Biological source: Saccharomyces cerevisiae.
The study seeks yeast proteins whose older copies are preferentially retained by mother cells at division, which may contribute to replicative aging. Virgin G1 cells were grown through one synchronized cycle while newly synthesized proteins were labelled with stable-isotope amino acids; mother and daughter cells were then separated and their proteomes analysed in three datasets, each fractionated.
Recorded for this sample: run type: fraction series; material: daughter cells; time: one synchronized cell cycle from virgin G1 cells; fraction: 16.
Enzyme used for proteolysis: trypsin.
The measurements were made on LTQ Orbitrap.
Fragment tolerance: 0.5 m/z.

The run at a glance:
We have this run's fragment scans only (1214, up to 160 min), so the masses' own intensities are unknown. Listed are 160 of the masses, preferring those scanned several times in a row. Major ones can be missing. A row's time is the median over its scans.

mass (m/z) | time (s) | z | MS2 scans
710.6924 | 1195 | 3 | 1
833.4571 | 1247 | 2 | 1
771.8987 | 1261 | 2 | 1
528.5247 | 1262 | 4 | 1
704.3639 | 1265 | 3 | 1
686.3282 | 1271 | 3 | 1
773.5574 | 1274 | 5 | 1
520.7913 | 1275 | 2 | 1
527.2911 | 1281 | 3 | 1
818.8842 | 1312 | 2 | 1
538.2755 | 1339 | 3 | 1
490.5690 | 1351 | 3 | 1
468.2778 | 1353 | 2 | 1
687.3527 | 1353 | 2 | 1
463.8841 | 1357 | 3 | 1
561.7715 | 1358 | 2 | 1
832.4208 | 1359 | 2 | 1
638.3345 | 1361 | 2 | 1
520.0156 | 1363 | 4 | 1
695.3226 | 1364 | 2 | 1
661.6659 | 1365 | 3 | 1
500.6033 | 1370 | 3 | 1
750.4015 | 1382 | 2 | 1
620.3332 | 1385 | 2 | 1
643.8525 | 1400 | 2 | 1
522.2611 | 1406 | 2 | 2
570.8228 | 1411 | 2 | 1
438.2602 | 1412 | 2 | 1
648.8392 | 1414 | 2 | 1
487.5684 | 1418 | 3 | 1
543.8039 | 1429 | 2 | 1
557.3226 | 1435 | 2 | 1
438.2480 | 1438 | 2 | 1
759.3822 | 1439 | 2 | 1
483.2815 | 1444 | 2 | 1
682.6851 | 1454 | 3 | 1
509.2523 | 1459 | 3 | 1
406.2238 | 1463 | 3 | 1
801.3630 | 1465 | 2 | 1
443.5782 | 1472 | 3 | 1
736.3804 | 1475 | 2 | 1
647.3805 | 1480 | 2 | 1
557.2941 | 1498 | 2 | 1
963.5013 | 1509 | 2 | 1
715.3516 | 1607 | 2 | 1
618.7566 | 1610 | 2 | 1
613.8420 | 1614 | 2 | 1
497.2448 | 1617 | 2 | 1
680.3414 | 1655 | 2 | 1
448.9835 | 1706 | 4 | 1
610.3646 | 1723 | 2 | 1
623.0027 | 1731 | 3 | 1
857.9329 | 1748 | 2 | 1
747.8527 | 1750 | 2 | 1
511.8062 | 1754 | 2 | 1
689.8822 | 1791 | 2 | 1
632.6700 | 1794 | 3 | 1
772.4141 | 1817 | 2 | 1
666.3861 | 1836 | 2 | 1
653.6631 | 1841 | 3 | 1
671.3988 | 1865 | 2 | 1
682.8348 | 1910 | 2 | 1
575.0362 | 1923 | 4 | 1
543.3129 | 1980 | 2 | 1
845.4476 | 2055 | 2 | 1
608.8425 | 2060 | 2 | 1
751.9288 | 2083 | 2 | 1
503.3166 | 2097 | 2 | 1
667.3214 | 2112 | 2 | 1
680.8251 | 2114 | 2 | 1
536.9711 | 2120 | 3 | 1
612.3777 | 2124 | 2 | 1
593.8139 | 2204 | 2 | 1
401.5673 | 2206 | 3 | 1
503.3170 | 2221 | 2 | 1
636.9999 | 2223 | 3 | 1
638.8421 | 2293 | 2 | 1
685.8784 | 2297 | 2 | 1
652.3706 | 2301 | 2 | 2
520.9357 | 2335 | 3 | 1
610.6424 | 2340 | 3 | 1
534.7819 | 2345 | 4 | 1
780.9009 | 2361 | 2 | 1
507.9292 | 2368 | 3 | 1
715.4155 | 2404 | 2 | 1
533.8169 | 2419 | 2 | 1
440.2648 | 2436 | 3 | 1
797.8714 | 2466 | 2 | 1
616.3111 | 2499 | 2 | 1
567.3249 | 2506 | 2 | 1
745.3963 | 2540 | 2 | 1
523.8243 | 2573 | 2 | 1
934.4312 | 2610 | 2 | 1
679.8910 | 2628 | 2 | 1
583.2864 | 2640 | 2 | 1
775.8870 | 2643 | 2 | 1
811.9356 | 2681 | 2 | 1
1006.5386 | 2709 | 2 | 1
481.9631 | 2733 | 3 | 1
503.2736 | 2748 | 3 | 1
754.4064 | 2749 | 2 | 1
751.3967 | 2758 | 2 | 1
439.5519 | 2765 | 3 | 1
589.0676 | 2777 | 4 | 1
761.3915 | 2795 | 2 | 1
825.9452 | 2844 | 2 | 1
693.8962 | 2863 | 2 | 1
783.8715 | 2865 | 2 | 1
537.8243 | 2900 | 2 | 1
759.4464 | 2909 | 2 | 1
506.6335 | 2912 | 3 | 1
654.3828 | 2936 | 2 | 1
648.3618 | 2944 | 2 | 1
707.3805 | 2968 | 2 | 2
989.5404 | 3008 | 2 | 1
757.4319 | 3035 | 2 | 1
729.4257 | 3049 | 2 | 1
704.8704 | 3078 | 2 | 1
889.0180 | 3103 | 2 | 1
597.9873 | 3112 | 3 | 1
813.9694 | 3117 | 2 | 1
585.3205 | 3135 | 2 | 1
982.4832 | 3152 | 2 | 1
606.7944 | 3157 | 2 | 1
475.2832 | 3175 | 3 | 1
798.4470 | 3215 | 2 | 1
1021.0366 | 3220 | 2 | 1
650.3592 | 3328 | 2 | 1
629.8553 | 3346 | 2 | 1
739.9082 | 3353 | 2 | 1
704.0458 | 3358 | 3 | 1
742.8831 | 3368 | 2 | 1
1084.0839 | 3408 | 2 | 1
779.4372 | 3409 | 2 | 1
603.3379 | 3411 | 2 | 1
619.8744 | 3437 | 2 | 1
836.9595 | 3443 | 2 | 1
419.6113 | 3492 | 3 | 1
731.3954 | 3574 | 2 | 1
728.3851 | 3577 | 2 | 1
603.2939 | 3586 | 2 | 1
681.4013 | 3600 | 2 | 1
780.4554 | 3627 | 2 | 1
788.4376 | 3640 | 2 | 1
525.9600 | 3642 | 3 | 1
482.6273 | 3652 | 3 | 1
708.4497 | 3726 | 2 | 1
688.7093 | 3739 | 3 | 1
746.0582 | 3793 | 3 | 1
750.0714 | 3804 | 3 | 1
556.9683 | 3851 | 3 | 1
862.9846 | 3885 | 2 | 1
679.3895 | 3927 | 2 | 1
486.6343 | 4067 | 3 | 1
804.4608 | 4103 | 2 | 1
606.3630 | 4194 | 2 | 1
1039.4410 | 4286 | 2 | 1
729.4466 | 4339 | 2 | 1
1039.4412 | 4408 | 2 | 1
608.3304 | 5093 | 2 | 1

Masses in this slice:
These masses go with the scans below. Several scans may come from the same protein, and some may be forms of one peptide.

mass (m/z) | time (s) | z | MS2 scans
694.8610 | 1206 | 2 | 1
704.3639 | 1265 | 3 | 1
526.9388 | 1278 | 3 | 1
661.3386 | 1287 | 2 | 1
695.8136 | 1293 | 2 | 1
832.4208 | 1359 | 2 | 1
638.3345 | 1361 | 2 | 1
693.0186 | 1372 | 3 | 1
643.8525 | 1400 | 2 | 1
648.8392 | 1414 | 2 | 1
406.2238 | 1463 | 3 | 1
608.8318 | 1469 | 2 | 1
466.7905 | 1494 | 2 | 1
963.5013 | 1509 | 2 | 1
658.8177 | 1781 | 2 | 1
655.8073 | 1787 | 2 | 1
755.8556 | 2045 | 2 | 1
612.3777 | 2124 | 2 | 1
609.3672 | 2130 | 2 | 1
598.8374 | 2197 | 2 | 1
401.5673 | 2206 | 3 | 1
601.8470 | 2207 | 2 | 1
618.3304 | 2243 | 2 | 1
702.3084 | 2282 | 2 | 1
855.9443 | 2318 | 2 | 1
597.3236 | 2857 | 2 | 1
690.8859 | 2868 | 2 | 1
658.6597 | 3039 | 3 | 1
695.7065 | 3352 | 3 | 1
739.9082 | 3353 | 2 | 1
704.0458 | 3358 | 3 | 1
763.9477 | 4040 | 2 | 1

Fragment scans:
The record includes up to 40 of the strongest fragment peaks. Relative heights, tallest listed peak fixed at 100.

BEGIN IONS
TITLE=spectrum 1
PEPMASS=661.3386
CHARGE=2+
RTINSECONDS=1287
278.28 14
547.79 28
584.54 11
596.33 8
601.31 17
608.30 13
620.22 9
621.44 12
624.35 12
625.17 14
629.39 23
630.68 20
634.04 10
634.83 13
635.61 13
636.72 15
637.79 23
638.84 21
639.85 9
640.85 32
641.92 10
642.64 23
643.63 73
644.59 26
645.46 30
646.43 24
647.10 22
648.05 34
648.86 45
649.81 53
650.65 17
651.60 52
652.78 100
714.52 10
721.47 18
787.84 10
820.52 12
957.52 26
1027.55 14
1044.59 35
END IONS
What each peak is: 278.28 -> y2+ +MK; 608.30 -> y6+; 721.47 -> y7+ +I; 820.52 -> y8+ +V; 957.52 -> y9+ +H; 547.79 -> y10++ +H; 601.31 -> b5+; 714.52 -> b6+ +I; 1044.59 -> b10+; 584.54 -> b5-NH3+; 1027.55 -> b10-NH3+; 652.78 -> precursor-H2O++
ID: INHHVISAGDMK (prob. 0.99)
From: Uncharacterized protein YMR209C (YMR209C, Q03648)

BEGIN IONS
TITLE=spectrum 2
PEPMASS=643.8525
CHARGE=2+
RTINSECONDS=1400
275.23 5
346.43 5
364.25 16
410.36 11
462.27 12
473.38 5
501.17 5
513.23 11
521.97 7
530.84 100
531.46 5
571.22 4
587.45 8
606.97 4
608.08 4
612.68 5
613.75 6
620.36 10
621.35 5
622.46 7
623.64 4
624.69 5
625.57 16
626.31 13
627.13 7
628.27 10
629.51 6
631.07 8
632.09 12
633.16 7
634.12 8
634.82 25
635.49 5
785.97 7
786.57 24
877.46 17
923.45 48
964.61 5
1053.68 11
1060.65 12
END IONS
What each peak is: 410.36 -> y4+; 786.57 -> y7+ +FND; 923.45 -> y8+ +H; 462.27 -> y8++; 1060.65 -> y9+ +H; 530.84 -> y9++; 587.45 -> y10++ +I; 364.25 -> b3+ +IIH; 501.17 -> b4+ +H; 877.46 -> b7+ +FND; 622.46 -> y6-NH3+; 346.43 -> b3-H2O+; 473.38 -> a4+; 620.36 -> a5+; 634.82 -> precursor-H2O++; 623.64 -> y6-NH3+ isotope
ID: IIHHFNDGLSK[Label:13C(6)] (prob. 0.99)
From: Translation machinery-associated protein 64 (TMA64, Q04600)

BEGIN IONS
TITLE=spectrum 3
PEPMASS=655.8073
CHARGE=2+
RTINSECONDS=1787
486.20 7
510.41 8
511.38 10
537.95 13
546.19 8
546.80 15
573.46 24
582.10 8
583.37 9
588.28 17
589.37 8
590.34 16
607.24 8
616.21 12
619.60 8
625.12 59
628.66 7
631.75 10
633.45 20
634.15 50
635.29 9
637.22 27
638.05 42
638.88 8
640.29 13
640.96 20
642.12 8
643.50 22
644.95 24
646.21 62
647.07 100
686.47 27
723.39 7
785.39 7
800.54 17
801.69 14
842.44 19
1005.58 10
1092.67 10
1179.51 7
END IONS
What each peak is: 486.20 -> y4+; 573.46 -> y5+ +S; 686.47 -> y6+ +L; 785.39 -> y7+ +V; 842.44 -> y8+ +G; 1005.58 -> y9+ +Y; 1092.67 -> y10+ +S; 546.80 -> y10++; 1179.51 -> y11+ +S; 590.34 -> y11++; 625.12 -> b6+; 607.24 -> b6-H2O+; 647.07 -> precursor-H2O++
ID: MSSYGVLSDSHK (prob. 0.99)
From: Vacuolar morphogenesis protein 6 (VAM6, Q07468)

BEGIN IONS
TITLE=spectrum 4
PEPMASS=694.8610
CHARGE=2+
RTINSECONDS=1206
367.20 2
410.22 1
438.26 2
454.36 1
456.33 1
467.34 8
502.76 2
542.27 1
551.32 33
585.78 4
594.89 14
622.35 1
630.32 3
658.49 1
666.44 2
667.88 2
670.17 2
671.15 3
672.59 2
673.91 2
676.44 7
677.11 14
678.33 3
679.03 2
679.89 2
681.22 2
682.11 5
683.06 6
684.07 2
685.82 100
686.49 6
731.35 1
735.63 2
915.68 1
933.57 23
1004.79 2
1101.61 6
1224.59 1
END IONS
What each peak is: 933.57 -> y9+; 467.34 -> y9++; 1101.61 -> y11+ +PA; 551.32 -> y11++; 594.89 -> y12++ +S; 630.32 -> y13++ +A; 585.78 -> y12-H2O++; 685.82 -> precursor-H2O++
ID: EASPAPTGSHSLTK[Label:13C(6)] (prob. 0.99)
From: Ribonucleoside-diphosphate reductase large chain 1 (RNR1, P21524)

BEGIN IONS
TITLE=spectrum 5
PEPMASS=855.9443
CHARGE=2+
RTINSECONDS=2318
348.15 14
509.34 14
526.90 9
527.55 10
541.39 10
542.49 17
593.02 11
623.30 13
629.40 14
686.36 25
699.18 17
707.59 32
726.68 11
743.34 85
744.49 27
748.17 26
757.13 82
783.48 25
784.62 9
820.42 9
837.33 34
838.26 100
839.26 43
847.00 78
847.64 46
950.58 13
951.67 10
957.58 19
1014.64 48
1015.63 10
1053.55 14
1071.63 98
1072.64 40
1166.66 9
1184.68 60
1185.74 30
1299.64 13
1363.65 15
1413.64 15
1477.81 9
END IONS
What each peak is: 348.15 -> y3+ +NSK; 542.49 -> y5+ +GH; 629.40 -> y6+ +S; 686.36 -> y7+ +G; 743.34 -> y8+ +G; 957.58 -> y10+ +TL; 1014.64 -> y11+ +G; 1071.63 -> y12+ +G; 1184.68 -> y13+ +L; 593.02 -> y13++; 1299.64 -> y14+ +D; 1413.64 -> y15+ +N; 707.59 -> y15++; 757.13 -> y16++ +V; 1363.65 -> b15+; 1477.81 -> b16+ +N; 1053.55 -> y12-H2O+; 1166.66 -> y13-H2O+; 748.17 -> y16-H2O++; 509.34 -> b5-H2O+; 623.30 -> b6-NH3+; 950.58 -> b10-H2O+; 527.55 -> b5+ or y12-H2O++; 847.00 -> precursor-H2O++; 744.49 -> y8+ isotope; 1015.63 -> y11+ isotope; 1072.64 -> y12+ isotope; 1185.74 -> y13+ isotope
ID: VVVNDLGGTLGGSGHNSK (prob. 0.99)
From: Peroxisomal hydratase-dehydrogenase-epimerase (FOX2, Q02207)

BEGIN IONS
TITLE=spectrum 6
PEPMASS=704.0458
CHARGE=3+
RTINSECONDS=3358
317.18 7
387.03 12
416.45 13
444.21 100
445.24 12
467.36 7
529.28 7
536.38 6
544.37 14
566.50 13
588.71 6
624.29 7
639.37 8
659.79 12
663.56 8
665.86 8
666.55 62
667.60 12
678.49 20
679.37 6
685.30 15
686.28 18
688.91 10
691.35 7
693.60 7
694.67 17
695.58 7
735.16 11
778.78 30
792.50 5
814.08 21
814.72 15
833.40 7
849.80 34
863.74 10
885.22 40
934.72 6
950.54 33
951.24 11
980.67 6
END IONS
What each peak is: 663.56 -> y6+; 792.50 -> y7+ +E; 934.72 -> y9+ +AA; 536.38 -> y10++ +H; 678.49 -> y13++ +GQV; 735.16 -> y14++ +I; 778.78 -> y15++ +S; 814.08 -> y16++ +A; 849.80 -> y17++ +A; 885.22 -> y18++ +A; 950.54 -> y19++ +M; 666.55 -> y20+++ +P; 588.71 -> b12++; 659.79 -> b14++ +AA
ID: IPMAAASIGQVHAAELPSGQR[Label:13C(6)] (prob. 0.99)
From: Atypical kinase COQ8, mitochondrial (COQ8, P27697)

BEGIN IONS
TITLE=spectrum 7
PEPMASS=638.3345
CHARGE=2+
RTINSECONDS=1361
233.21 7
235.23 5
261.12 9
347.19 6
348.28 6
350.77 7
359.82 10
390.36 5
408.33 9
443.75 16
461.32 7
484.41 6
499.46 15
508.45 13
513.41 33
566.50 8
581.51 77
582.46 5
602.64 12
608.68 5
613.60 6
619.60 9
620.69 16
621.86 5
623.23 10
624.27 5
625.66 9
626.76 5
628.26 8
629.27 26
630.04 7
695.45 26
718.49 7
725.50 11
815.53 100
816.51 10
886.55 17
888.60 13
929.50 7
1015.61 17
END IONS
What each peak is: 347.19 -> y3+ +ATR; 484.41 -> y4+ +H; 581.51 -> y5+ +P; 718.49 -> y6+ +H; 359.82 -> y6++; 815.53 -> y7+ +P; 408.33 -> y7++; 886.55 -> y8+ +A; 443.75 -> y8++; 1015.61 -> y9+ +E; 508.45 -> y9++; 261.12 -> b2+ +IF; 390.36 -> b3+ +E; 461.32 -> b4+ +A; 695.45 -> b6+ +PH; 929.50 -> b8+ +PH; 350.77 -> y6-H2O++; 499.46 -> y9-H2O++; 233.21 -> a2+; 629.27 -> precursor-H2O++; 582.46 -> y5+ isotope; 816.51 -> y7+ isotope
ID: IFEAPHPHATR (prob. 0.99)
From: NAD-dependent malic enzyme, mitochondrial (MAE1, P36013)

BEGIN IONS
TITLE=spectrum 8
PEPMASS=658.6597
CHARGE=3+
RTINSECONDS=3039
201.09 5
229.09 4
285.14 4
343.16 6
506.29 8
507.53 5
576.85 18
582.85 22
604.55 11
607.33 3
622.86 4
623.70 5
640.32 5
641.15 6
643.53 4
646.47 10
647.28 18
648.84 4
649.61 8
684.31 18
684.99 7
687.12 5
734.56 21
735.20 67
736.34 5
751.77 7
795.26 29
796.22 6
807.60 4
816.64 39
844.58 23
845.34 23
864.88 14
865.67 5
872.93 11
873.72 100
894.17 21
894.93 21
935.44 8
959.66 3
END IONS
What each peak is: 643.53 -> y5+; 604.55 -> y11++; 684.31 -> y12++ +C[Carbamidomethyl]; 735.20 -> y13++ +T; 816.64 -> y14++ +Y; 873.72 -> y15++ +N; 582.85 -> y15+++; 229.09 -> b2+ +DI; 343.16 -> b3+ +N; 506.29 -> b4+ +Y; 607.33 -> b5+ +T; 201.09 -> a2+; 845.34 -> b15-NH3++ or b15-H2O++; 864.88 -> y15-NH3++ or y15-H2O++
ID: DINYTC[Carbamidomethyl]PLSGIPTHHSR[Label:13C(6)] (prob. 0.90)
From: Protein MSS51, mitochondrial (MSS51, P32335)

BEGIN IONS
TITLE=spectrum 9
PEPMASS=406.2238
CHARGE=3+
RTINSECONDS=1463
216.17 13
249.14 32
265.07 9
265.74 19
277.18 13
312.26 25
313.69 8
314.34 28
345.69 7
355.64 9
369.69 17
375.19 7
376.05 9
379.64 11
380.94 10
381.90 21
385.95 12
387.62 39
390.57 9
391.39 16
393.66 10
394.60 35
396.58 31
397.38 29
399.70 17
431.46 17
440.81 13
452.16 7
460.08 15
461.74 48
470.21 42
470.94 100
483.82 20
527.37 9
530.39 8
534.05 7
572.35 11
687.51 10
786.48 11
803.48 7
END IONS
What each peak is: 431.46 -> y3+ +IHR[Label:13C(6)]; 530.39 -> y4+ +V; 265.74 -> y4++; 803.48 -> y7+ +SAD; 470.94 -> y8++ +H; 527.37 -> y9++ +I; 277.18 -> b2+ +YI; 572.35 -> b5+ +HSA; 687.51 -> b6+ +D; 786.48 -> b7+ +V; 249.14 -> a2+; 216.17 -> y5+++ or y3++; 314.34 -> y8+++ or y5-H2O++
ID: YIHSADVIHR[Label:13C(6)] (prob. 0.50); alternatively YIHSADVLHR[Label:13C(6)] (prob. 0.50)
From: Mitogen-activated protein kinase SLT2/MPK1 (SLT2, Q00772) (or a close relative)

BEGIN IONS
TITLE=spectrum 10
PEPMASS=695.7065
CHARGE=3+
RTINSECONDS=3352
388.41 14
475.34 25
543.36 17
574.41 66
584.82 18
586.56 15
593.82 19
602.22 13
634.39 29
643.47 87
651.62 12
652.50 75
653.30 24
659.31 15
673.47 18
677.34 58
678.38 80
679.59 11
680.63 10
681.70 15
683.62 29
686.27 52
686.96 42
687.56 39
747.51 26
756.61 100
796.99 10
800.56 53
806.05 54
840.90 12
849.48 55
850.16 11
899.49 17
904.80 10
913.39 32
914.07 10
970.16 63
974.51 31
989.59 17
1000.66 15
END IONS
What each peak is: 388.41 -> y3+ +QLK; 475.34 -> y4+ +S; 574.41 -> y5+ +V; 687.56 -> y6+ +L; 800.56 -> y7+ +I; 899.49 -> y8+ +V; 1000.66 -> y9+ +T; 913.39 -> b8+; 543.36 -> b10++ +TA; 593.82 -> b11++ +T; 643.47 -> b12++ +V; 756.61 -> b14++ +IL; 806.05 -> b15++ +V; 849.48 -> b16++ +S; 970.16 -> b18++ +QL; 678.38 -> b6-H2O+; 584.82 -> b11-H2O++; 634.39 -> b12-H2O++; 747.51 -> b14-H2O++; 796.99 -> b15-H2O++
ID: LKDDHSGC[Carbamidomethyl]TATVILVSQLK (prob. 0.99)
From: Protein phosphatase 2C homolog 3 (PTC3, P34221)

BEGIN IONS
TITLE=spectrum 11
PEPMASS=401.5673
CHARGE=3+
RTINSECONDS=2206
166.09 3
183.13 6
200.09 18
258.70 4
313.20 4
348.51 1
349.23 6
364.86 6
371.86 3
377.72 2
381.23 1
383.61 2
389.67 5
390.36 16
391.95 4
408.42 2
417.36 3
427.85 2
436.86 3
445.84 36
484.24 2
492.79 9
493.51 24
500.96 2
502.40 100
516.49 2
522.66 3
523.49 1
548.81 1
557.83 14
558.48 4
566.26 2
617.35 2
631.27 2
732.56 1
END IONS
What each peak is: 516.49 -> y4+; 258.70 -> y4++; 417.36 -> y7++ +TTD; 445.84 -> y8++ +G; 502.40 -> y9++ +I; 200.09 -> b2+ +AQ; 313.20 -> b3+ +I; 436.86 -> y8-H2O++; 493.51 -> y9-H2O++; 183.13 -> b2-NH3+; 391.95 -> b8-H2O++
ID: AQIGTTDLHIK[Label:13C(6)] (prob. 0.99)
From: Serine palmitoyltransferase 2 (LCB2, P40970)

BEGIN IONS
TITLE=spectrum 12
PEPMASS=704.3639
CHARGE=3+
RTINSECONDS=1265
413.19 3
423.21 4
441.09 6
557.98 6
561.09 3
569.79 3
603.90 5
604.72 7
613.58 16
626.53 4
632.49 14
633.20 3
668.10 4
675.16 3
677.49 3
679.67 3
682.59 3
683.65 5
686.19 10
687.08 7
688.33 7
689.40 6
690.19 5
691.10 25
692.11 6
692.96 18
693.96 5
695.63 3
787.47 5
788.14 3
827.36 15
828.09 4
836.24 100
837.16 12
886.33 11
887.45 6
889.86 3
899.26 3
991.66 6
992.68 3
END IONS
What each peak is: 991.66 -> y9+; 613.58 -> y11++ +PH; 787.47 -> y14++ +PNH; 836.24 -> y15++ +P; 632.49 -> y17+++ +SH; 441.09 -> b4+; 886.33 -> b8+; 423.21 -> b4-H2O+; 827.36 -> y15-H2O++ or y15-NH3++; 992.68 -> y9+ isotope
ID: SESHPPNHPHSQILQTPAK[Label:13C(6)] (prob. 0.90)
From: Zinc-regulated protein 8 (ZRG8, P40021)

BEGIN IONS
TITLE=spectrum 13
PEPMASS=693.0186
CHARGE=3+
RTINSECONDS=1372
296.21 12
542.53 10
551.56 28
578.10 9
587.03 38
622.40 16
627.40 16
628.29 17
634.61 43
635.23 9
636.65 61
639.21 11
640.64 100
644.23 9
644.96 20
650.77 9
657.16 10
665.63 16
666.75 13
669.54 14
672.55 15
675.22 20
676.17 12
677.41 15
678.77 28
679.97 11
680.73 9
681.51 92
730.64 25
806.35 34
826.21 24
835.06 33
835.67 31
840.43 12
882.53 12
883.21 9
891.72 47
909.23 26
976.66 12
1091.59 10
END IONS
What each peak is: 806.35 -> y7+; 976.66 -> y9+ +AV; 1091.59 -> y10+ +D; 665.63 -> y12++ +HT; 835.06 -> y15++ +TTH; 891.72 -> y16++ +I; 640.64 -> y17+++ +H; 296.21 -> b3+ +TGH; 551.56 -> b10++; 587.03 -> b11++ +A; 636.65 -> b12++ +V; 882.53 -> y16-H2O++; 542.53 -> b10-H2O++; 627.40 -> b12-H2O++
ID: TGHITTHHTDAVLSMAHNK[Label:13C(6)] (prob. 0.90)
From: Periodic tryptophan protein 1 (PWP1, P21304)

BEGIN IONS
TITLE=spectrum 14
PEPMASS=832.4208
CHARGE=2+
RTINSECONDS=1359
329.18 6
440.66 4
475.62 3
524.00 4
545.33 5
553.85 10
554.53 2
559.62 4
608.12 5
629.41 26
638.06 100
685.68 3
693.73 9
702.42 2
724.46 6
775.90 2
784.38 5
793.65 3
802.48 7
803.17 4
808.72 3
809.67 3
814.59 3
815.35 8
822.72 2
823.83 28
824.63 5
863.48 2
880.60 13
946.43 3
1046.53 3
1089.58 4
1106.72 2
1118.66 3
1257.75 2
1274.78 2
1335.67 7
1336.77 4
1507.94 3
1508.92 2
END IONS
What each peak is: 329.18 -> y3+ +PGR; 880.60 -> y8+; 440.66 -> y8++; 1106.72 -> y10+ +PE; 553.85 -> y10++; 1274.78 -> y12+ +PA; 638.06 -> y12++; 702.42 -> y13++ +E; 775.90 -> y14++ +F; 784.38 -> b7+; 1335.67 -> b12+; 863.48 -> y8-NH3+; 1089.58 -> y10-NH3+; 1257.75 -> y12-NH3+; 693.73 -> y13-H2O++ or y13-NH3++; 1336.77 -> b12+ isotope
ID: IFEPAPESHNGRPGR (prob. 0.99)
From: Pre-mRNA-splicing factor ATP-dependent RNA helicase PRP43 (PRP43, P53131)

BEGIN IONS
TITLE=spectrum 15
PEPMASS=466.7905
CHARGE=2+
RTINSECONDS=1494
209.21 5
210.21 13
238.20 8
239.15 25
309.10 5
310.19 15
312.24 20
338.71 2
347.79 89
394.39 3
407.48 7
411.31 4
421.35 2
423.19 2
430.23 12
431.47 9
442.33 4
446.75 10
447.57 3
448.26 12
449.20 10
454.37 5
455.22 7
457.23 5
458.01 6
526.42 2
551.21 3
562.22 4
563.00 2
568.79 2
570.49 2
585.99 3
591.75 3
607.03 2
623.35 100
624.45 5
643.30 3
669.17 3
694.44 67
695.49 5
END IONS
What each peak is: 411.31 -> y3+ +TER[Label:13C(6)]; 623.35 -> y5+ +VL; 310.19 -> y2+ or b2+; 312.24 -> y5++ or b5++; 624.45 -> y5+ isotope
ID: FR[Label:13C(6)]VLTER[Label:13C(6)] (prob. 0.80); alternatively anything else (prob. 0.20)
From: U3 small nucleolar RNA-associated protein 22 (UTP22, P53254), if the peptide is right

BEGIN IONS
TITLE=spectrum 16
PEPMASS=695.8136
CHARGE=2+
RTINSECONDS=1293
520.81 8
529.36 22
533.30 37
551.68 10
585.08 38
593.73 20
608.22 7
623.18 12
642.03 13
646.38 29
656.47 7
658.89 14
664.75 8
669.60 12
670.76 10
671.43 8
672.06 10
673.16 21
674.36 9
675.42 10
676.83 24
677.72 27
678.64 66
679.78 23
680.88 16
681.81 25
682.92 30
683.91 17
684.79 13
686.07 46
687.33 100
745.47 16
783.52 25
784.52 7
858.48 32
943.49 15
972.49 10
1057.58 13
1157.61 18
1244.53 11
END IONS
What each peak is: 533.30 -> y5+; 646.38 -> y6+ +I; 783.52 -> y7+ +H; 943.49 -> y8+ +C[Carbamidomethyl]; 1057.58 -> y9+ +N; 529.36 -> y9++; 608.22 -> b5+; 745.47 -> b6+ +H; 858.48 -> b7+ +I; 972.49 -> b8+ +N; 1157.61 -> b10+ +NA; 1244.53 -> b11+ +S; 585.08 -> y10-H2O++; 784.52 -> y7+ isotope
ID: GFENC[Carbamidomethyl]HINNASK (prob. 0.99)
From: Resistance to glucose repression protein 1 (REG1, Q00816)

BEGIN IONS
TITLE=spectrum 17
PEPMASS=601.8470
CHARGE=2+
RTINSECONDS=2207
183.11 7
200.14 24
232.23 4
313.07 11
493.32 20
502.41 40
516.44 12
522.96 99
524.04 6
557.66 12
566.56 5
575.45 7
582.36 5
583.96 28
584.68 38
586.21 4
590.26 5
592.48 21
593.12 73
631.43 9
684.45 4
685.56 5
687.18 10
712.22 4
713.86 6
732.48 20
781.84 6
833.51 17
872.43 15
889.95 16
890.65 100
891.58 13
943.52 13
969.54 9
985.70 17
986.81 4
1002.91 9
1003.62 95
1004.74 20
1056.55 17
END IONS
The same neutral mass as scan 11, in a different charge state and at about the same time. The peaks in common include scan 11's b2+, b3+, y4+ and y9++.
What each peak is: 516.44 -> y4+; 631.43 -> y5+ +D; 732.48 -> y6+ +T; 833.51 -> y7+ +T; 890.65 -> y8+ +G; 1003.62 -> y9+ +I; 502.41 -> y9++; 566.56 -> y10++ +Q; 200.14 -> b2+ +AQ; 313.07 -> b3+ +I; 872.43 -> y8-H2O+; 985.70 -> y9-H2O+; 493.32 -> y9-H2O++; 183.11 -> b2-NH3+; 593.12 -> precursor-H2O++; 891.58 -> y8+ isotope; 986.81 -> y9-H2O+ isotope; 1004.74 -> y9+ isotope
ID: AQIGTTDLHIK[Label:13C(6)] (prob. 0.99)
From: Serine palmitoyltransferase 2 (LCB2, P40970)

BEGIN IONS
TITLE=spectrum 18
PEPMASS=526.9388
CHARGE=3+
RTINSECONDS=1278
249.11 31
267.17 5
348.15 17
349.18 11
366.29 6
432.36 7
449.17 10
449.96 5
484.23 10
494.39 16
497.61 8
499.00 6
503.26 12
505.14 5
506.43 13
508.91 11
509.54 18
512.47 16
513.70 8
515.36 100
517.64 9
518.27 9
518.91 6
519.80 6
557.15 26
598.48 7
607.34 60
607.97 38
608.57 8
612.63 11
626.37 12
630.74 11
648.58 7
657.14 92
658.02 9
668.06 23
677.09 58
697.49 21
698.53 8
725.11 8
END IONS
What each peak is: 432.36 -> y4+; 626.37 -> y6+ +GH; 697.49 -> y7+ +A; 506.43 -> y10++ +NTV; 557.15 -> y11++ +T; 607.34 -> y12++ +T; 657.14 -> y13++ +V; 484.23 -> y14+++ +H; 267.17 -> b2+ +EH; 366.29 -> b3+ +V; 598.48 -> y12-H2O++; 249.11 -> b2-H2O+; 348.15 -> b3-H2O+; 449.17 -> b4-H2O+ or y9++; 698.53 -> y7+ isotope
ID: EHVTTNTVAGHVASR (prob. 0.99)
From: Suppressor of HU sensitivity involved in recombination protein 1 (SHU1, P38751)

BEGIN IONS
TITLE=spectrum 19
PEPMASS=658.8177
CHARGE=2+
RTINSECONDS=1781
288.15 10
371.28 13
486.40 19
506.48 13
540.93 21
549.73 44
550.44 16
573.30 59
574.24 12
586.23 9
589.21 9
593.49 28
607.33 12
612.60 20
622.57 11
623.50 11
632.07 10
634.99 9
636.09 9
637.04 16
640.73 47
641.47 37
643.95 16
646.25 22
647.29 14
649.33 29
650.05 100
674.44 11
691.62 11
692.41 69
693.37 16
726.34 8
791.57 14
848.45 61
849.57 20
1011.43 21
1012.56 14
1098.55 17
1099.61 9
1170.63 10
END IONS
Relative to scan 3, the neutral mass is about 6.02 Da heavier. Moved by the same mass: that scan's y6+ to 692.41, y7+ to 791.57, y8+ to 848.45, y9+ to 1011.43, y10+ to 1098.55.
What each peak is: 692.41 -> y6+; 791.57 -> y7+ +V; 848.45 -> y8+ +G; 1011.43 -> y9+ +Y; 506.48 -> y9++; 1098.55 -> y10+ +S; 549.73 -> y10++; 593.49 -> y11++ +S; 674.44 -> y6-H2O+; 288.15 -> b3-H2O+; 607.33 -> b6-H2O+; 650.05 -> precursor-H2O++; 693.37 -> y6+ isotope; 849.57 -> y8+ isotope; 1012.56 -> y9+ isotope; 1099.61 -> y10+ isotope
ID: MSSYGVLSDSHK[Label:13C(6)] (prob. 0.99)
From: Vacuolar morphogenesis protein 6 (VAM6, Q07468)

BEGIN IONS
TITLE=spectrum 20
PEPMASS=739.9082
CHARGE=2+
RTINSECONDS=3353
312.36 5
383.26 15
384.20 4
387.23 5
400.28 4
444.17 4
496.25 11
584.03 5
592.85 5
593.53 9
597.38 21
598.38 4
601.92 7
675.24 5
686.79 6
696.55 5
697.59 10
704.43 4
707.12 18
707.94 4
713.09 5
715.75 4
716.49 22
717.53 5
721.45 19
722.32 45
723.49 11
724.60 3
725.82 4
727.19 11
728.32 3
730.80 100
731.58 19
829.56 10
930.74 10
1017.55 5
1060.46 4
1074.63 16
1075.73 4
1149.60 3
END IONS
What each peak is: 716.49 -> y6+; 829.56 -> y7+ +I; 930.74 -> y8+ +T; 1017.55 -> y9+ +S; 1074.63 -> y10+ +G; 601.92 -> y11++ +Q; 387.23 -> b3-H2O+; 444.17 -> b4-H2O+; 730.80 -> precursor-H2O++; 717.53 -> y6+ isotope; 1075.73 -> y10+ isotope
ID: EFQGSTILTIAHR[Label:13C(6)] (prob. 0.99)
From: ATP-dependent bile acid permease (YBT1, P32386)

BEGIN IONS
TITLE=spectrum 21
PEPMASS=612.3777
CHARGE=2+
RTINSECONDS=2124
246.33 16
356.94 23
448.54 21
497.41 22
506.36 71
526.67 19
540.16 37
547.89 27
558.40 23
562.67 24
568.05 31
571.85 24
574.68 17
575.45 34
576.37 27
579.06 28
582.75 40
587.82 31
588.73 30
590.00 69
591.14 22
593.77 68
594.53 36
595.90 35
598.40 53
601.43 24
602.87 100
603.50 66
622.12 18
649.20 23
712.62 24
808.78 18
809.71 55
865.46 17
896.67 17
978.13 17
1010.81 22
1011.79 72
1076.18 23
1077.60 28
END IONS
What each peak is: 575.45 -> y5+; 712.62 -> y6+ +H; 356.94 -> y6++; 809.71 -> y7+ +P; 896.67 -> y8+ +S; 1011.79 -> y9+ +D; 506.36 -> y9++; 603.50 -> precursor-H2O++
ID: IVDSPHPLIVK[Label:13C(6)] (prob. 0.99)
From: Replication factor C subunit 4 (RFC4, P40339)

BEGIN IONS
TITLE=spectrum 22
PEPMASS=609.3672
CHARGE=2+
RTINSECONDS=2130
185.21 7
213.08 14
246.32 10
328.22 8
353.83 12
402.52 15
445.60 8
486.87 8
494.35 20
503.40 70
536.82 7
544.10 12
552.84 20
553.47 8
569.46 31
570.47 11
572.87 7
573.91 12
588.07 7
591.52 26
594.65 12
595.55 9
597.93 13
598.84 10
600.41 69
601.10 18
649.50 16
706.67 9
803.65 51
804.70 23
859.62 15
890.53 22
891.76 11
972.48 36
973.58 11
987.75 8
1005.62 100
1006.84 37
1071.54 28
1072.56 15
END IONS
Against scan 21, this peptide measures about 6.02 Da lighter. Moved by the same mass, divided by the ion's charge: scan 21's y5+ to 569.46, y6+ to 706.67, y6++ to 353.83, y7+ to 803.65, y8+ to 890.53.
What each peak is: 246.32 -> y2+ +VK; 569.46 -> y5+ +PLI; 706.67 -> y6+ +H; 353.83 -> y6++; 803.65 -> y7+ +P; 402.52 -> y7++; 890.53 -> y8+ +S; 445.60 -> y8++; 1005.62 -> y9+ +D; 503.40 -> y9++; 552.84 -> y10++ +V; 213.08 -> b2+ +IV; 328.22 -> b3+ +D; 649.50 -> b6+ +SPH; 859.62 -> b8+ +PL; 972.48 -> b9+ +I; 486.87 -> b9++; 1071.54 -> b10+ +V; 544.10 -> y10-H2O++; 494.35 -> b5-H2O+; 185.21 -> a2+; 600.41 -> precursor-H2O++; 570.47 -> y5+ isotope; 804.70 -> y7+ isotope; 973.58 -> b9+ isotope; 1072.56 -> b10+ isotope
ID: IVDSPHPLIVK (prob. 0.99)
From: Replication factor C subunit 4 (RFC4, P40339)

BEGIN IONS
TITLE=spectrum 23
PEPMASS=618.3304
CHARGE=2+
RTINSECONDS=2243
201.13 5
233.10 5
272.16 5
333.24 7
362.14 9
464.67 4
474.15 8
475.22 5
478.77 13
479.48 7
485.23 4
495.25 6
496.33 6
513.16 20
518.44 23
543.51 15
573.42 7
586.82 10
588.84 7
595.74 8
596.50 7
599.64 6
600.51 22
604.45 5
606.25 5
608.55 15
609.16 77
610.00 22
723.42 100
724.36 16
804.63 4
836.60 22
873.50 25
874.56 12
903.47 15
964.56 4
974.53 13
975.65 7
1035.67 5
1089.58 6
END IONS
What each peak is: 333.24 -> y2+ +WK; 723.42 -> y6+; 362.14 -> y6++; 836.60 -> y7+ +L; 964.56 -> y8+ +Q; 1035.67 -> y9+ +A; 518.44 -> y9++; 201.13 -> b2+ +AE; 272.16 -> b3+ +A; 513.16 -> b5+ +QL; 804.63 -> b8+ +PGH; 903.47 -> b9+ +V; 1089.58 -> b10+ +W; 495.25 -> b5-H2O+; 496.33 -> b5-NH3+; 485.23 -> a5+; 609.16 -> precursor-H2O++; 724.36 -> y6+ isotope
ID: AEAQLPGHVWK (prob. 0.99)
From: Protein MSS51, mitochondrial (MSS51, P32335)

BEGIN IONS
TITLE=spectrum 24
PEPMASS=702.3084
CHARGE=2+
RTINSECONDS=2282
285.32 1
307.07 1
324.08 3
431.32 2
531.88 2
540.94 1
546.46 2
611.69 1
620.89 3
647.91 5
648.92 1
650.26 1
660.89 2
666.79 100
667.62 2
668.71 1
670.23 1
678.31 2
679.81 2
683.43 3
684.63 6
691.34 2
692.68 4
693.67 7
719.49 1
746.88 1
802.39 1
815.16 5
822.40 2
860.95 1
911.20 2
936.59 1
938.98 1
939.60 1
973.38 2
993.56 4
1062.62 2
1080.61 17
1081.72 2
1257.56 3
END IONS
What each peak is: 431.32 -> y3+ +FHK; 546.46 -> y4+ +D; 822.40 -> y6+ +IY; 993.56 -> y8+ +GN; 1080.61 -> y9+ +S; 324.08 -> b2+ +YC[Carbamidomethyl]; 973.38 -> b8+; 1257.56 -> b10+ +FH; 691.34 -> y5-H2O+; 1081.72 -> y9+ isotope
ID: YC[Carbamidomethyl]SGNIYDFHK (prob. 0.99)
From: Nucleoporin NUP192 (NUP192, P47054)

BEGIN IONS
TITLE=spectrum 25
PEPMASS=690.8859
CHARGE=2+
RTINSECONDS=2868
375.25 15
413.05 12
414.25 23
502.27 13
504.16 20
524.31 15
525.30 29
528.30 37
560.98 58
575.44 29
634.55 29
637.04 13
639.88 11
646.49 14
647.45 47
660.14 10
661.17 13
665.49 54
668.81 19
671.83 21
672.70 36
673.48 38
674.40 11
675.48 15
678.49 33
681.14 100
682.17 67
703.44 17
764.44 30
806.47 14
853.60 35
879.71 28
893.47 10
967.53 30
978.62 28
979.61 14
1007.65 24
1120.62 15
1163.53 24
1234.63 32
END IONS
What each peak is: 414.25 -> y4+; 528.30 -> y5+ +N; 665.49 -> y6+ +H; 764.44 -> y7+ +V; 893.47 -> y8+ +E; 1007.65 -> y9+ +N; 1120.62 -> y10+ +L; 560.98 -> y10++; 634.55 -> y11++ +F; 853.60 -> b7+; 967.53 -> b8+ +N; 1163.53 -> b10+ +PV; 1234.63 -> b11+ +A
ID: IFLNEVHNPVAK (prob. 0.99)
From: Chromo domain-containing protein 1 (CHD1, P32657)

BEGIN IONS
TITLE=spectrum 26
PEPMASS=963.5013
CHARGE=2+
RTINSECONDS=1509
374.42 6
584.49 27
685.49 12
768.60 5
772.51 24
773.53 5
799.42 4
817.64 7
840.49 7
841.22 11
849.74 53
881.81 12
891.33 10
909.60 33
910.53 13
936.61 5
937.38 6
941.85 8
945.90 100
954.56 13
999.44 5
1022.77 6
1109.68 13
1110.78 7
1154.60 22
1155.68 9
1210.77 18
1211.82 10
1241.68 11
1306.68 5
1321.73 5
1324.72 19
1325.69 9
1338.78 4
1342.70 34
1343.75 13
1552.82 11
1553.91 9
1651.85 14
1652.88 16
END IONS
What each peak is: 374.42 -> y3+ +VQK; 584.49 -> y5+ +PI; 685.49 -> y6+ +T; 772.51 -> y7+ +S; 909.60 -> y8+ +H; 1022.77 -> y9+ +I; 1109.68 -> y10+ +S; 1210.77 -> y11+ +T; 1338.78 -> y12+ +Q; 1553.91 -> y14+ +SQ; 849.74 -> y16++ +SG; 1154.60 -> b11+; 1241.68 -> b12+ +S; 1342.70 -> b13+ +T; 1552.82 -> b15+ +PI; 1651.85 -> b16+ +V; 1321.73 -> y12-NH3+; 840.49 -> y16-H2O++; 799.42 -> b8-H2O+; 999.44 -> b10-H2O+; 1324.72 -> b13-H2O+; 954.56 -> precursor-H2O++; 773.53 -> y7+ isotope; 910.53 -> y8+ isotope; 1110.78 -> y10+ isotope; 1155.68 -> b11+ isotope; 1211.82 -> y11+ isotope; 1343.75 -> b13+ isotope; 1652.88 -> b16+ isotope
ID: VESGSQQTSIHSTPIVQK (prob. 0.99)
From: High-affinity glucose transporter HXT2 (HXT2, P23585)

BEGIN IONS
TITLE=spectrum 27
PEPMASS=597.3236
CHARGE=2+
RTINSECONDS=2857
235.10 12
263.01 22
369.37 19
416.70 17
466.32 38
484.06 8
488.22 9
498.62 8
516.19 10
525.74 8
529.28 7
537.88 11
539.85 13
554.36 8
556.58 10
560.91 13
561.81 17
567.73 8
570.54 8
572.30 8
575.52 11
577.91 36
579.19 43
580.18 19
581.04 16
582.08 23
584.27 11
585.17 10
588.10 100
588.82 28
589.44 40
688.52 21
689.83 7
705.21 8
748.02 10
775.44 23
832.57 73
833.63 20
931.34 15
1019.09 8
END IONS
What each peak is: 589.44 -> y5+; 688.52 -> y6+ +V; 775.44 -> y7+ +S; 832.57 -> y8+ +G; 416.70 -> y8++; 931.34 -> y9+ +V; 466.32 -> y9++; 539.85 -> y10++ +F; 263.01 -> b2+ +DF; 572.30 -> y5-NH3+; 235.10 -> a2+; 488.22 -> y4+ or b5-H2O+; 588.10 -> precursor-H2O++; 833.63 -> y8+ isotope
ID: DFVGSVTLGHR[Label:13C(6)] (prob. 0.99)
From: Non-selective voltage-gated ion channel 2 (POR2, P40478)

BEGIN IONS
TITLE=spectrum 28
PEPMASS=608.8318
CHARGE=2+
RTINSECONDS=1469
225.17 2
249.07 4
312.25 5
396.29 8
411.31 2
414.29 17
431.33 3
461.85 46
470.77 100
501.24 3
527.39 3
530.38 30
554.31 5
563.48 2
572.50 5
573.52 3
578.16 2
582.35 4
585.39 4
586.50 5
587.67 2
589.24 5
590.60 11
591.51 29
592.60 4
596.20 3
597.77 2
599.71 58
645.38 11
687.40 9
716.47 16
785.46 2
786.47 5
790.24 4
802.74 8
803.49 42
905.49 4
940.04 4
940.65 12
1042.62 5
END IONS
What each peak is: 431.33 -> y3+ +IHR[Label:13C(6)]; 530.38 -> y4+ +V; 645.38 -> y5+ +D; 716.47 -> y6+ +A; 803.49 -> y7+ +S; 940.65 -> y8+ +H; 470.77 -> y8++; 527.39 -> y9++ +I; 414.29 -> b3+ +YIH; 501.24 -> b4+ +S; 572.50 -> b5+ +A; 687.40 -> b6+ +D; 785.46 -> y7-H2O+; 461.85 -> y8-H2O++; 396.29 -> b3-H2O+; 554.31 -> b5-H2O+; 599.71 -> precursor-H2O++
ID: YIHSADVIHR[Label:13C(6)] (prob. 0.50); alternatively YIHSADVLHR[Label:13C(6)] (prob. 0.50)
From: Mitogen-activated protein kinase SLT2/MPK1 (SLT2, Q00772) (or a close relative)

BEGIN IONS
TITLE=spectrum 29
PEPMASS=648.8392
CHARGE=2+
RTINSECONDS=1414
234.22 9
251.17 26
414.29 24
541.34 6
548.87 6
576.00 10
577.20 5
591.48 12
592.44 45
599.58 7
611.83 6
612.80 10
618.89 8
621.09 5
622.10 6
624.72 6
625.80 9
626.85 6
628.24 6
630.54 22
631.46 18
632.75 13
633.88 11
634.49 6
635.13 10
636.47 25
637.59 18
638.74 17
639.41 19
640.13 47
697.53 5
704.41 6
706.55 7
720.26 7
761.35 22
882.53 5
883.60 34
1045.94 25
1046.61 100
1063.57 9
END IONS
What each peak is: 591.48 -> y5+; 883.60 -> y7+ +YE; 1046.61 -> y8+ +Y; 592.44 -> y9++ +H; 251.17 -> b2+ +IH; 414.29 -> b3+ +Y; 706.55 -> b5+ +YE; 640.13 -> precursor-H2O++
ID: IHYYETHLSK[Label:13C(6)] (prob. 0.99)
From: Bud site selection protein 22 (BUD22, Q04347)

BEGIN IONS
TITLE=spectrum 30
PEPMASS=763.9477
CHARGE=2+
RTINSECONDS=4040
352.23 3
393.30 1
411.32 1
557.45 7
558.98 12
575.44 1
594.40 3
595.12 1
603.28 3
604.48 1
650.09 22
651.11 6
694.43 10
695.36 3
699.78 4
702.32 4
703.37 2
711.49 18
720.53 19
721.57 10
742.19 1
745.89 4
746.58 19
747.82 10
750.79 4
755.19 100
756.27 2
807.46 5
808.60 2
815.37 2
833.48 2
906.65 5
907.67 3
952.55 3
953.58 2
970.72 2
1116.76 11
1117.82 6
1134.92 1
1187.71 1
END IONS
What each peak is: 557.45 -> y4+; 694.43 -> y5+ +H; 807.46 -> y6+ +I; 906.65 -> y7+ +V; 1116.76 -> y9+ +PI; 558.98 -> y9++; 594.40 -> y10++ +A; 699.78 -> y12++ +PI; 411.32 -> b4+; 720.53 -> b7+ +PIV; 833.48 -> b8+ +I; 970.72 -> b9+ +H; 393.30 -> b4-H2O+; 952.55 -> b9-H2O+; 755.19 -> precursor-H2O++; 695.36 -> y5+ isotope; 721.57 -> b7+ isotope; 808.60 -> y6+ isotope; 907.67 -> y7+ isotope; 953.58 -> b9-H2O+ isotope; 1117.82 -> y9+ isotope
ID: EPIAPIVIHPVWR (prob. 0.99)
From: Suppressor of yeast profilin deletion (SYP1, P25623)

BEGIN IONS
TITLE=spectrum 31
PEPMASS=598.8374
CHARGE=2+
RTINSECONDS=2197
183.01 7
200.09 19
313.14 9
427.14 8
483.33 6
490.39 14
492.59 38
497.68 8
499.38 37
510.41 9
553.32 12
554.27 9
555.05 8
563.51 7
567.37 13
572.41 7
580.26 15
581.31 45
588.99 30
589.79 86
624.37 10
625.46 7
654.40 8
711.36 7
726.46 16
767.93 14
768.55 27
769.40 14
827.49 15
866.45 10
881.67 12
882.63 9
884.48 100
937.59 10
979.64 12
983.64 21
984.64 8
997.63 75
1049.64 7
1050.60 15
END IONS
Compared with scan 17, this peptide measures about 6.02 Da lighter. The peaks in common include that scan's b2+ and b3+. Moved by the same mass: scan 17's y4+ to 510.41, y6+ to 726.46, y7+ to 827.49, y8+ to 884.48, y9+ to 997.63.
What each peak is: 510.41 -> y4+; 726.46 -> y6+ +TD; 827.49 -> y7+ +T; 884.48 -> y8+ +G; 997.63 -> y9+ +I; 499.38 -> y9++; 563.51 -> y10++ +Q; 200.09 -> b2+ +AQ; 313.14 -> b3+ +I; 572.41 -> b6+ +GTT; 937.59 -> b9+ +DLH; 1050.60 -> b10+ +I; 866.45 -> y8-H2O+; 979.64 -> y9-H2O+; 490.39 -> y9-H2O++; 183.01 -> b2-NH3+; 589.79 -> precursor-H2O++
ID: AQIGTTDLHIK (prob. 0.99)
From: Serine palmitoyltransferase 2 (LCB2, P40970)

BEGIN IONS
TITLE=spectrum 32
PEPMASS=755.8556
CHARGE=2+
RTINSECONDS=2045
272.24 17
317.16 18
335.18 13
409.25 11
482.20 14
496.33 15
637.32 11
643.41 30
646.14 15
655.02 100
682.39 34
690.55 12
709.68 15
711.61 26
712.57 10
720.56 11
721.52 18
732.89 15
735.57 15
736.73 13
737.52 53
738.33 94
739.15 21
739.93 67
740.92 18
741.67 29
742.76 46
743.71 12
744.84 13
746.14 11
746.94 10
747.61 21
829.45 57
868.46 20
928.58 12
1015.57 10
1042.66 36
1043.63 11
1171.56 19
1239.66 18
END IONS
What each peak is: 272.24 -> y2+ +PR; 409.25 -> y3+ +H; 496.33 -> y4+ +S; 643.41 -> y5+ +F; 829.45 -> y6+ +W; 928.58 -> y7+ +V; 1042.66 -> y8+ +N; 1171.56 -> y9+ +E; 655.02 -> y10++ +H; 690.55 -> y11++ +A; 682.39 -> b6+; 868.46 -> b7+ +W; 1015.57 -> b8+ +F; 1239.66 -> b10+ +SH; 1043.63 -> y8+ isotope
ID: MAHENVWFSHPR (prob. 0.99)
From: Small ribosomal subunit protein uS14B (RPS29B, P41058) (or a close relative)

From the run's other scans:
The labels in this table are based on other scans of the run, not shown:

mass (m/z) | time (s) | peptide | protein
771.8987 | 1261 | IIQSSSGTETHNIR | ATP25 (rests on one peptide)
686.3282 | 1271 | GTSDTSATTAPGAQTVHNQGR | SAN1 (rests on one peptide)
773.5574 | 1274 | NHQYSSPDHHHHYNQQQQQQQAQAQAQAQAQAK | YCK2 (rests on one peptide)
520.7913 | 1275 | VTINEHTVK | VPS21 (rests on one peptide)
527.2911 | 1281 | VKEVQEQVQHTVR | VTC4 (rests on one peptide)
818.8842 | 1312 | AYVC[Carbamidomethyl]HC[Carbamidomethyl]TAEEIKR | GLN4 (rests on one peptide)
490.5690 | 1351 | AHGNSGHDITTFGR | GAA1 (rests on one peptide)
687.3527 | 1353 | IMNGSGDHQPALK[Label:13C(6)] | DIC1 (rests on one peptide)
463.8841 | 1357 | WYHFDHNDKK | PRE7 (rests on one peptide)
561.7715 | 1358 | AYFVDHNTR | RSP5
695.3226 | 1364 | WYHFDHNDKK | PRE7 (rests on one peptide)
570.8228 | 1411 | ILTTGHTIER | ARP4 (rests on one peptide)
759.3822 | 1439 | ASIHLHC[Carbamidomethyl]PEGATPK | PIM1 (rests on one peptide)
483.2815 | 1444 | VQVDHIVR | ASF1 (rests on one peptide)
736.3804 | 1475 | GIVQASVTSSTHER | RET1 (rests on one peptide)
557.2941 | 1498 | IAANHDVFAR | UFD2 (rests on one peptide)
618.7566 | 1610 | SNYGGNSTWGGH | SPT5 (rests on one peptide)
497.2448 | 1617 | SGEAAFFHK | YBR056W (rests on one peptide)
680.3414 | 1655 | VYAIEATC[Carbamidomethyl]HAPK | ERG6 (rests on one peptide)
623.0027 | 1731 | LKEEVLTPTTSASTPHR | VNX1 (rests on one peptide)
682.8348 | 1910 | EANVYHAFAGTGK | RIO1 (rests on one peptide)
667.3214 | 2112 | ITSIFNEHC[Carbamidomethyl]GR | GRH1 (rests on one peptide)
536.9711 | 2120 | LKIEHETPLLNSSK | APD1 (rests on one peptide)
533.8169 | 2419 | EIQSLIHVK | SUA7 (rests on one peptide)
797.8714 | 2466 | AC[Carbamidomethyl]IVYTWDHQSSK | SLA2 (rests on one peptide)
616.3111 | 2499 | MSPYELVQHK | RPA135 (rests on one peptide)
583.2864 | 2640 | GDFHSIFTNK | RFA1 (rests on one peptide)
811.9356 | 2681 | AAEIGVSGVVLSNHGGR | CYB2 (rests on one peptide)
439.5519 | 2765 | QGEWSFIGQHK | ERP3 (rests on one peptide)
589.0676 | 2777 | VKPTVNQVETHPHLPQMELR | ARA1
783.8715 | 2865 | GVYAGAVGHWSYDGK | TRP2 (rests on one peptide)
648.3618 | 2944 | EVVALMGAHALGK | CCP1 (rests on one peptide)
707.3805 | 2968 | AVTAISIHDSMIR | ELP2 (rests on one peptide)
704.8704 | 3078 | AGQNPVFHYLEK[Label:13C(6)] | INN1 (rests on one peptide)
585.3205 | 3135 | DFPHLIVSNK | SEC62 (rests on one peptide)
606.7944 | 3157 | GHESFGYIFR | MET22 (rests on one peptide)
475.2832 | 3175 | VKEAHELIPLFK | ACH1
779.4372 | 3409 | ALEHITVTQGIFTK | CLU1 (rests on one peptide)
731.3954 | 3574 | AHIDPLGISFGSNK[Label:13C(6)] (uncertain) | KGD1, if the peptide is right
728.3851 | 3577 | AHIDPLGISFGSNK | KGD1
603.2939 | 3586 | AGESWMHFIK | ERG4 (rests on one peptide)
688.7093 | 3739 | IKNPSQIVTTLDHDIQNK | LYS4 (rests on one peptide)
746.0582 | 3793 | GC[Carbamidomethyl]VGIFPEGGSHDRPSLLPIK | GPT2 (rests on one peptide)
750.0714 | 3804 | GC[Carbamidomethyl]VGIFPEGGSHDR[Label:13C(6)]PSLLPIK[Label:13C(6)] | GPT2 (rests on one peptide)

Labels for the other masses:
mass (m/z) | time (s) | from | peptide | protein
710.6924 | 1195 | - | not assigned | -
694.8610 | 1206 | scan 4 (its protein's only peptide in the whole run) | EASPAPTGSHSLTK[Label:13C(6)] | RNR1 (rests on one peptide)
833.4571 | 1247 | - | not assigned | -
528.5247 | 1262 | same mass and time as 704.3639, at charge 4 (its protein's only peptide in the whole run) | SESHPPNHPHSQILQTPAK[Label:13C(6)] | ZRG8 (rests on one peptide)
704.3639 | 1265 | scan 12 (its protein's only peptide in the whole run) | SESHPPNHPHSQILQTPAK[Label:13C(6)] | ZRG8 (rests on one peptide)
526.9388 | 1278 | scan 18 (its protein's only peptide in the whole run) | EHVTTNTVAGHVASR | SHU1 (rests on one peptide)
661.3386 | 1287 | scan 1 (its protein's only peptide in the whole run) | INHHVISAGDMK | YMR209C (rests on one peptide)
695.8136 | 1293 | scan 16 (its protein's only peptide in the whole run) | GFENC[Carbamidomethyl]HINNASK | REG1 (rests on one peptide)
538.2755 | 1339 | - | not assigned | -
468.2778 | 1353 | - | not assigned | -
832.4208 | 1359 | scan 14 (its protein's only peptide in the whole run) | IFEPAPESHNGRPGR | PRP43 (rests on one peptide)
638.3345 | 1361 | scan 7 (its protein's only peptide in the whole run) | IFEAPHPHATR | MAE1 (rests on one peptide)
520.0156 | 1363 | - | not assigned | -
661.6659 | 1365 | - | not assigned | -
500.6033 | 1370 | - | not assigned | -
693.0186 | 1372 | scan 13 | TGHITTHHTDAVLSMAHNK[Label:13C(6)] | PWP1
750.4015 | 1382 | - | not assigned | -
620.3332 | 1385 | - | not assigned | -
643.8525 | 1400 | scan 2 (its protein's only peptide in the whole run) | IIHHFNDGLSK[Label:13C(6)] | TMA64 (rests on one peptide)
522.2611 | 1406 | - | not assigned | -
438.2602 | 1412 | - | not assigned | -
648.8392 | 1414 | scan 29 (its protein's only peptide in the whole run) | IHYYETHLSK[Label:13C(6)] | BUD22 (rests on one peptide)
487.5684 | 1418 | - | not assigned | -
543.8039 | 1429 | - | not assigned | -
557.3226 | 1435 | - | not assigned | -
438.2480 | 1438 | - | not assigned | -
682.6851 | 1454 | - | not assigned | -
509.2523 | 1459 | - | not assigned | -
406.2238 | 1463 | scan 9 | YIHSADVIHR[Label:13C(6)] (I or L uncertain) | SLT2 (or a close relative)
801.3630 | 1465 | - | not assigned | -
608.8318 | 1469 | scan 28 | YIHSADVIHR[Label:13C(6)] (I or L uncertain) | SLT2 (or a close relative)
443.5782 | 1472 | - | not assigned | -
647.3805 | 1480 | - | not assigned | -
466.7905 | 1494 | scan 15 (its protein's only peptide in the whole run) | FR[Label:13C(6)]VLTER[Label:13C(6)] (uncertain) | UTP22, if the peptide is right (rests on one peptide)
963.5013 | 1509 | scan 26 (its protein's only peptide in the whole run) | VESGSQQTSIHSTPIVQK | HXT2 (rests on one peptide)
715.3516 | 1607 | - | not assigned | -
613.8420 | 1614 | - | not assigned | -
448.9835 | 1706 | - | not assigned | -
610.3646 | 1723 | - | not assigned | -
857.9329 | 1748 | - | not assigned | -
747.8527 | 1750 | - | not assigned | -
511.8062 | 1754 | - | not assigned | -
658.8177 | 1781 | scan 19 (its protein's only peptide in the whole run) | MSSYGVLSDSHK[Label:13C(6)] | VAM6 (rests on one peptide)
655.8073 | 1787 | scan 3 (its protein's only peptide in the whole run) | MSSYGVLSDSHK | VAM6 (rests on one peptide)
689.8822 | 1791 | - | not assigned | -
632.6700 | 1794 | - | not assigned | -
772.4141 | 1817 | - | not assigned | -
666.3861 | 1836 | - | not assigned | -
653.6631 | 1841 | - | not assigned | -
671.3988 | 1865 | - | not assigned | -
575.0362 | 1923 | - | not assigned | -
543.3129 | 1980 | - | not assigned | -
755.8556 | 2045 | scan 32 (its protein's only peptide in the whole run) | MAHENVWFSHPR | RPS29B (or a close relative) (rests on one peptide)
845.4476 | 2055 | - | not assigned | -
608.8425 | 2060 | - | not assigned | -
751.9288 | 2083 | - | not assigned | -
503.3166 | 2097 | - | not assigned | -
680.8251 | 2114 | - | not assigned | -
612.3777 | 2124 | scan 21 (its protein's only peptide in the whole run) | IVDSPHPLIVK[Label:13C(6)] | RFC4 (rests on one peptide)
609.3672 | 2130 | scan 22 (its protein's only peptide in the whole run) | IVDSPHPLIVK | RFC4 (rests on one peptide)
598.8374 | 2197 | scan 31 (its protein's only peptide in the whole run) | AQIGTTDLHIK | LCB2 (rests on one peptide)
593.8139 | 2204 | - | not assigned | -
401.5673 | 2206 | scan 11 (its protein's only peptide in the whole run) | AQIGTTDLHIK[Label:13C(6)] | LCB2 (rests on one peptide)
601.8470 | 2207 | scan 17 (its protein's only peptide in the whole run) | AQIGTTDLHIK[Label:13C(6)] | LCB2 (rests on one peptide)
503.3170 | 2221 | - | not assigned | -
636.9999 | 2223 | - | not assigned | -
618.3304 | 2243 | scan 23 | AEAQLPGHVWK | MSS51
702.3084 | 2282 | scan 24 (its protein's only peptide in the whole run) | YC[Carbamidomethyl]SGNIYDFHK | NUP192 (rests on one peptide)
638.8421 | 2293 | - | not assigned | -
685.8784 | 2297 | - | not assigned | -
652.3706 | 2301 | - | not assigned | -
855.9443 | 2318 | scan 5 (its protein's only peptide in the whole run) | VVVNDLGGTLGGSGHNSK | FOX2 (rests on one peptide)
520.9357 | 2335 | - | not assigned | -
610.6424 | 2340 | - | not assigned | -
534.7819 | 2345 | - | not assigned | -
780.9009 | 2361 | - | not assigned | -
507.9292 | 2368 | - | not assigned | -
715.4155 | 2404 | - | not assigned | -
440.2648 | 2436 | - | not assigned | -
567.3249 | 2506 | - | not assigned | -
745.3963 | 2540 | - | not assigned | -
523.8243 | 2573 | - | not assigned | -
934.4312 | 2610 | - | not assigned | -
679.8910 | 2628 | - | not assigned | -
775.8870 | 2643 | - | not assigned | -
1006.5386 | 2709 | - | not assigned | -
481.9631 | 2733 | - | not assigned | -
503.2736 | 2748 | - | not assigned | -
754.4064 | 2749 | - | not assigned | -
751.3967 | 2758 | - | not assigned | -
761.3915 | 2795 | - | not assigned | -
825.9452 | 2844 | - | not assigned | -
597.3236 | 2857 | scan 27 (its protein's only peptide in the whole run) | DFVGSVTLGHR[Label:13C(6)] | POR2 (rests on one peptide)
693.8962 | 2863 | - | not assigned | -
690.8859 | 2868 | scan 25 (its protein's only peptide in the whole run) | IFLNEVHNPVAK | CHD1 (rests on one peptide)
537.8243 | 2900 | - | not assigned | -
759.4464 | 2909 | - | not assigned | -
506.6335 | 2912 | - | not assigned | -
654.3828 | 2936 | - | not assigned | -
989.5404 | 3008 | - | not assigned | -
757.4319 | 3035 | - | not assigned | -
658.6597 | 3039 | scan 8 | DINYTC[Carbamidomethyl]PLSGIPTHHSR[Label:13C(6)] | MSS51
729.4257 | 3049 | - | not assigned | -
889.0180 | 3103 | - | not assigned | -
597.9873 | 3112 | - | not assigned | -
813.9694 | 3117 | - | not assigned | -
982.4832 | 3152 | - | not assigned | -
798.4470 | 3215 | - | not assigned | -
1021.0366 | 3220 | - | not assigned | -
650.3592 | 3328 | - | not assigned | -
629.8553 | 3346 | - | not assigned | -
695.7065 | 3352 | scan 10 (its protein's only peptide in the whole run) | LKDDHSGC[Carbamidomethyl]TATVILVSQLK | PTC3 (rests on one peptide)
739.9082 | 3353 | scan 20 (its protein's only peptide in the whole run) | EFQGSTILTIAHR[Label:13C(6)] | YBT1 (rests on one peptide)
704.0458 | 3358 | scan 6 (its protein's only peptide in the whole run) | IPMAAASIGQVHAAELPSGQR[Label:13C(6)] | COQ8 (rests on one peptide)
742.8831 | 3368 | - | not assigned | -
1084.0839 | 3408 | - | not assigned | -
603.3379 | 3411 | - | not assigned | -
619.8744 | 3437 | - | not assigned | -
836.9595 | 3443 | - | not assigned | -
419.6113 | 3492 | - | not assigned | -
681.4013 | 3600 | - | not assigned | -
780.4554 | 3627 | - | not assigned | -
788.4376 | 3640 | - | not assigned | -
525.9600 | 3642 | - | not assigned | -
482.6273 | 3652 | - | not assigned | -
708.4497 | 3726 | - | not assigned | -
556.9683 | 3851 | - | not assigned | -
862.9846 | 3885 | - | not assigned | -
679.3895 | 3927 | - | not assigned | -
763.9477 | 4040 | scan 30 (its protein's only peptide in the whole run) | EPIAPIVIHPVWR | SYP1 (rests on one peptide)
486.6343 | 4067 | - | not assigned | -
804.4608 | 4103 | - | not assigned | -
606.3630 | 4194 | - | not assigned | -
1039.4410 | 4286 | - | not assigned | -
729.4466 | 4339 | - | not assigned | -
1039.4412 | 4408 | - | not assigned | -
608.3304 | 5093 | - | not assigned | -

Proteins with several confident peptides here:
- Scans 8 and 23: 2 peptides of Protein MSS51, mitochondrial (MSS51, P32335). These scans cover residues 91-107 and 251-261 of its 436 residues.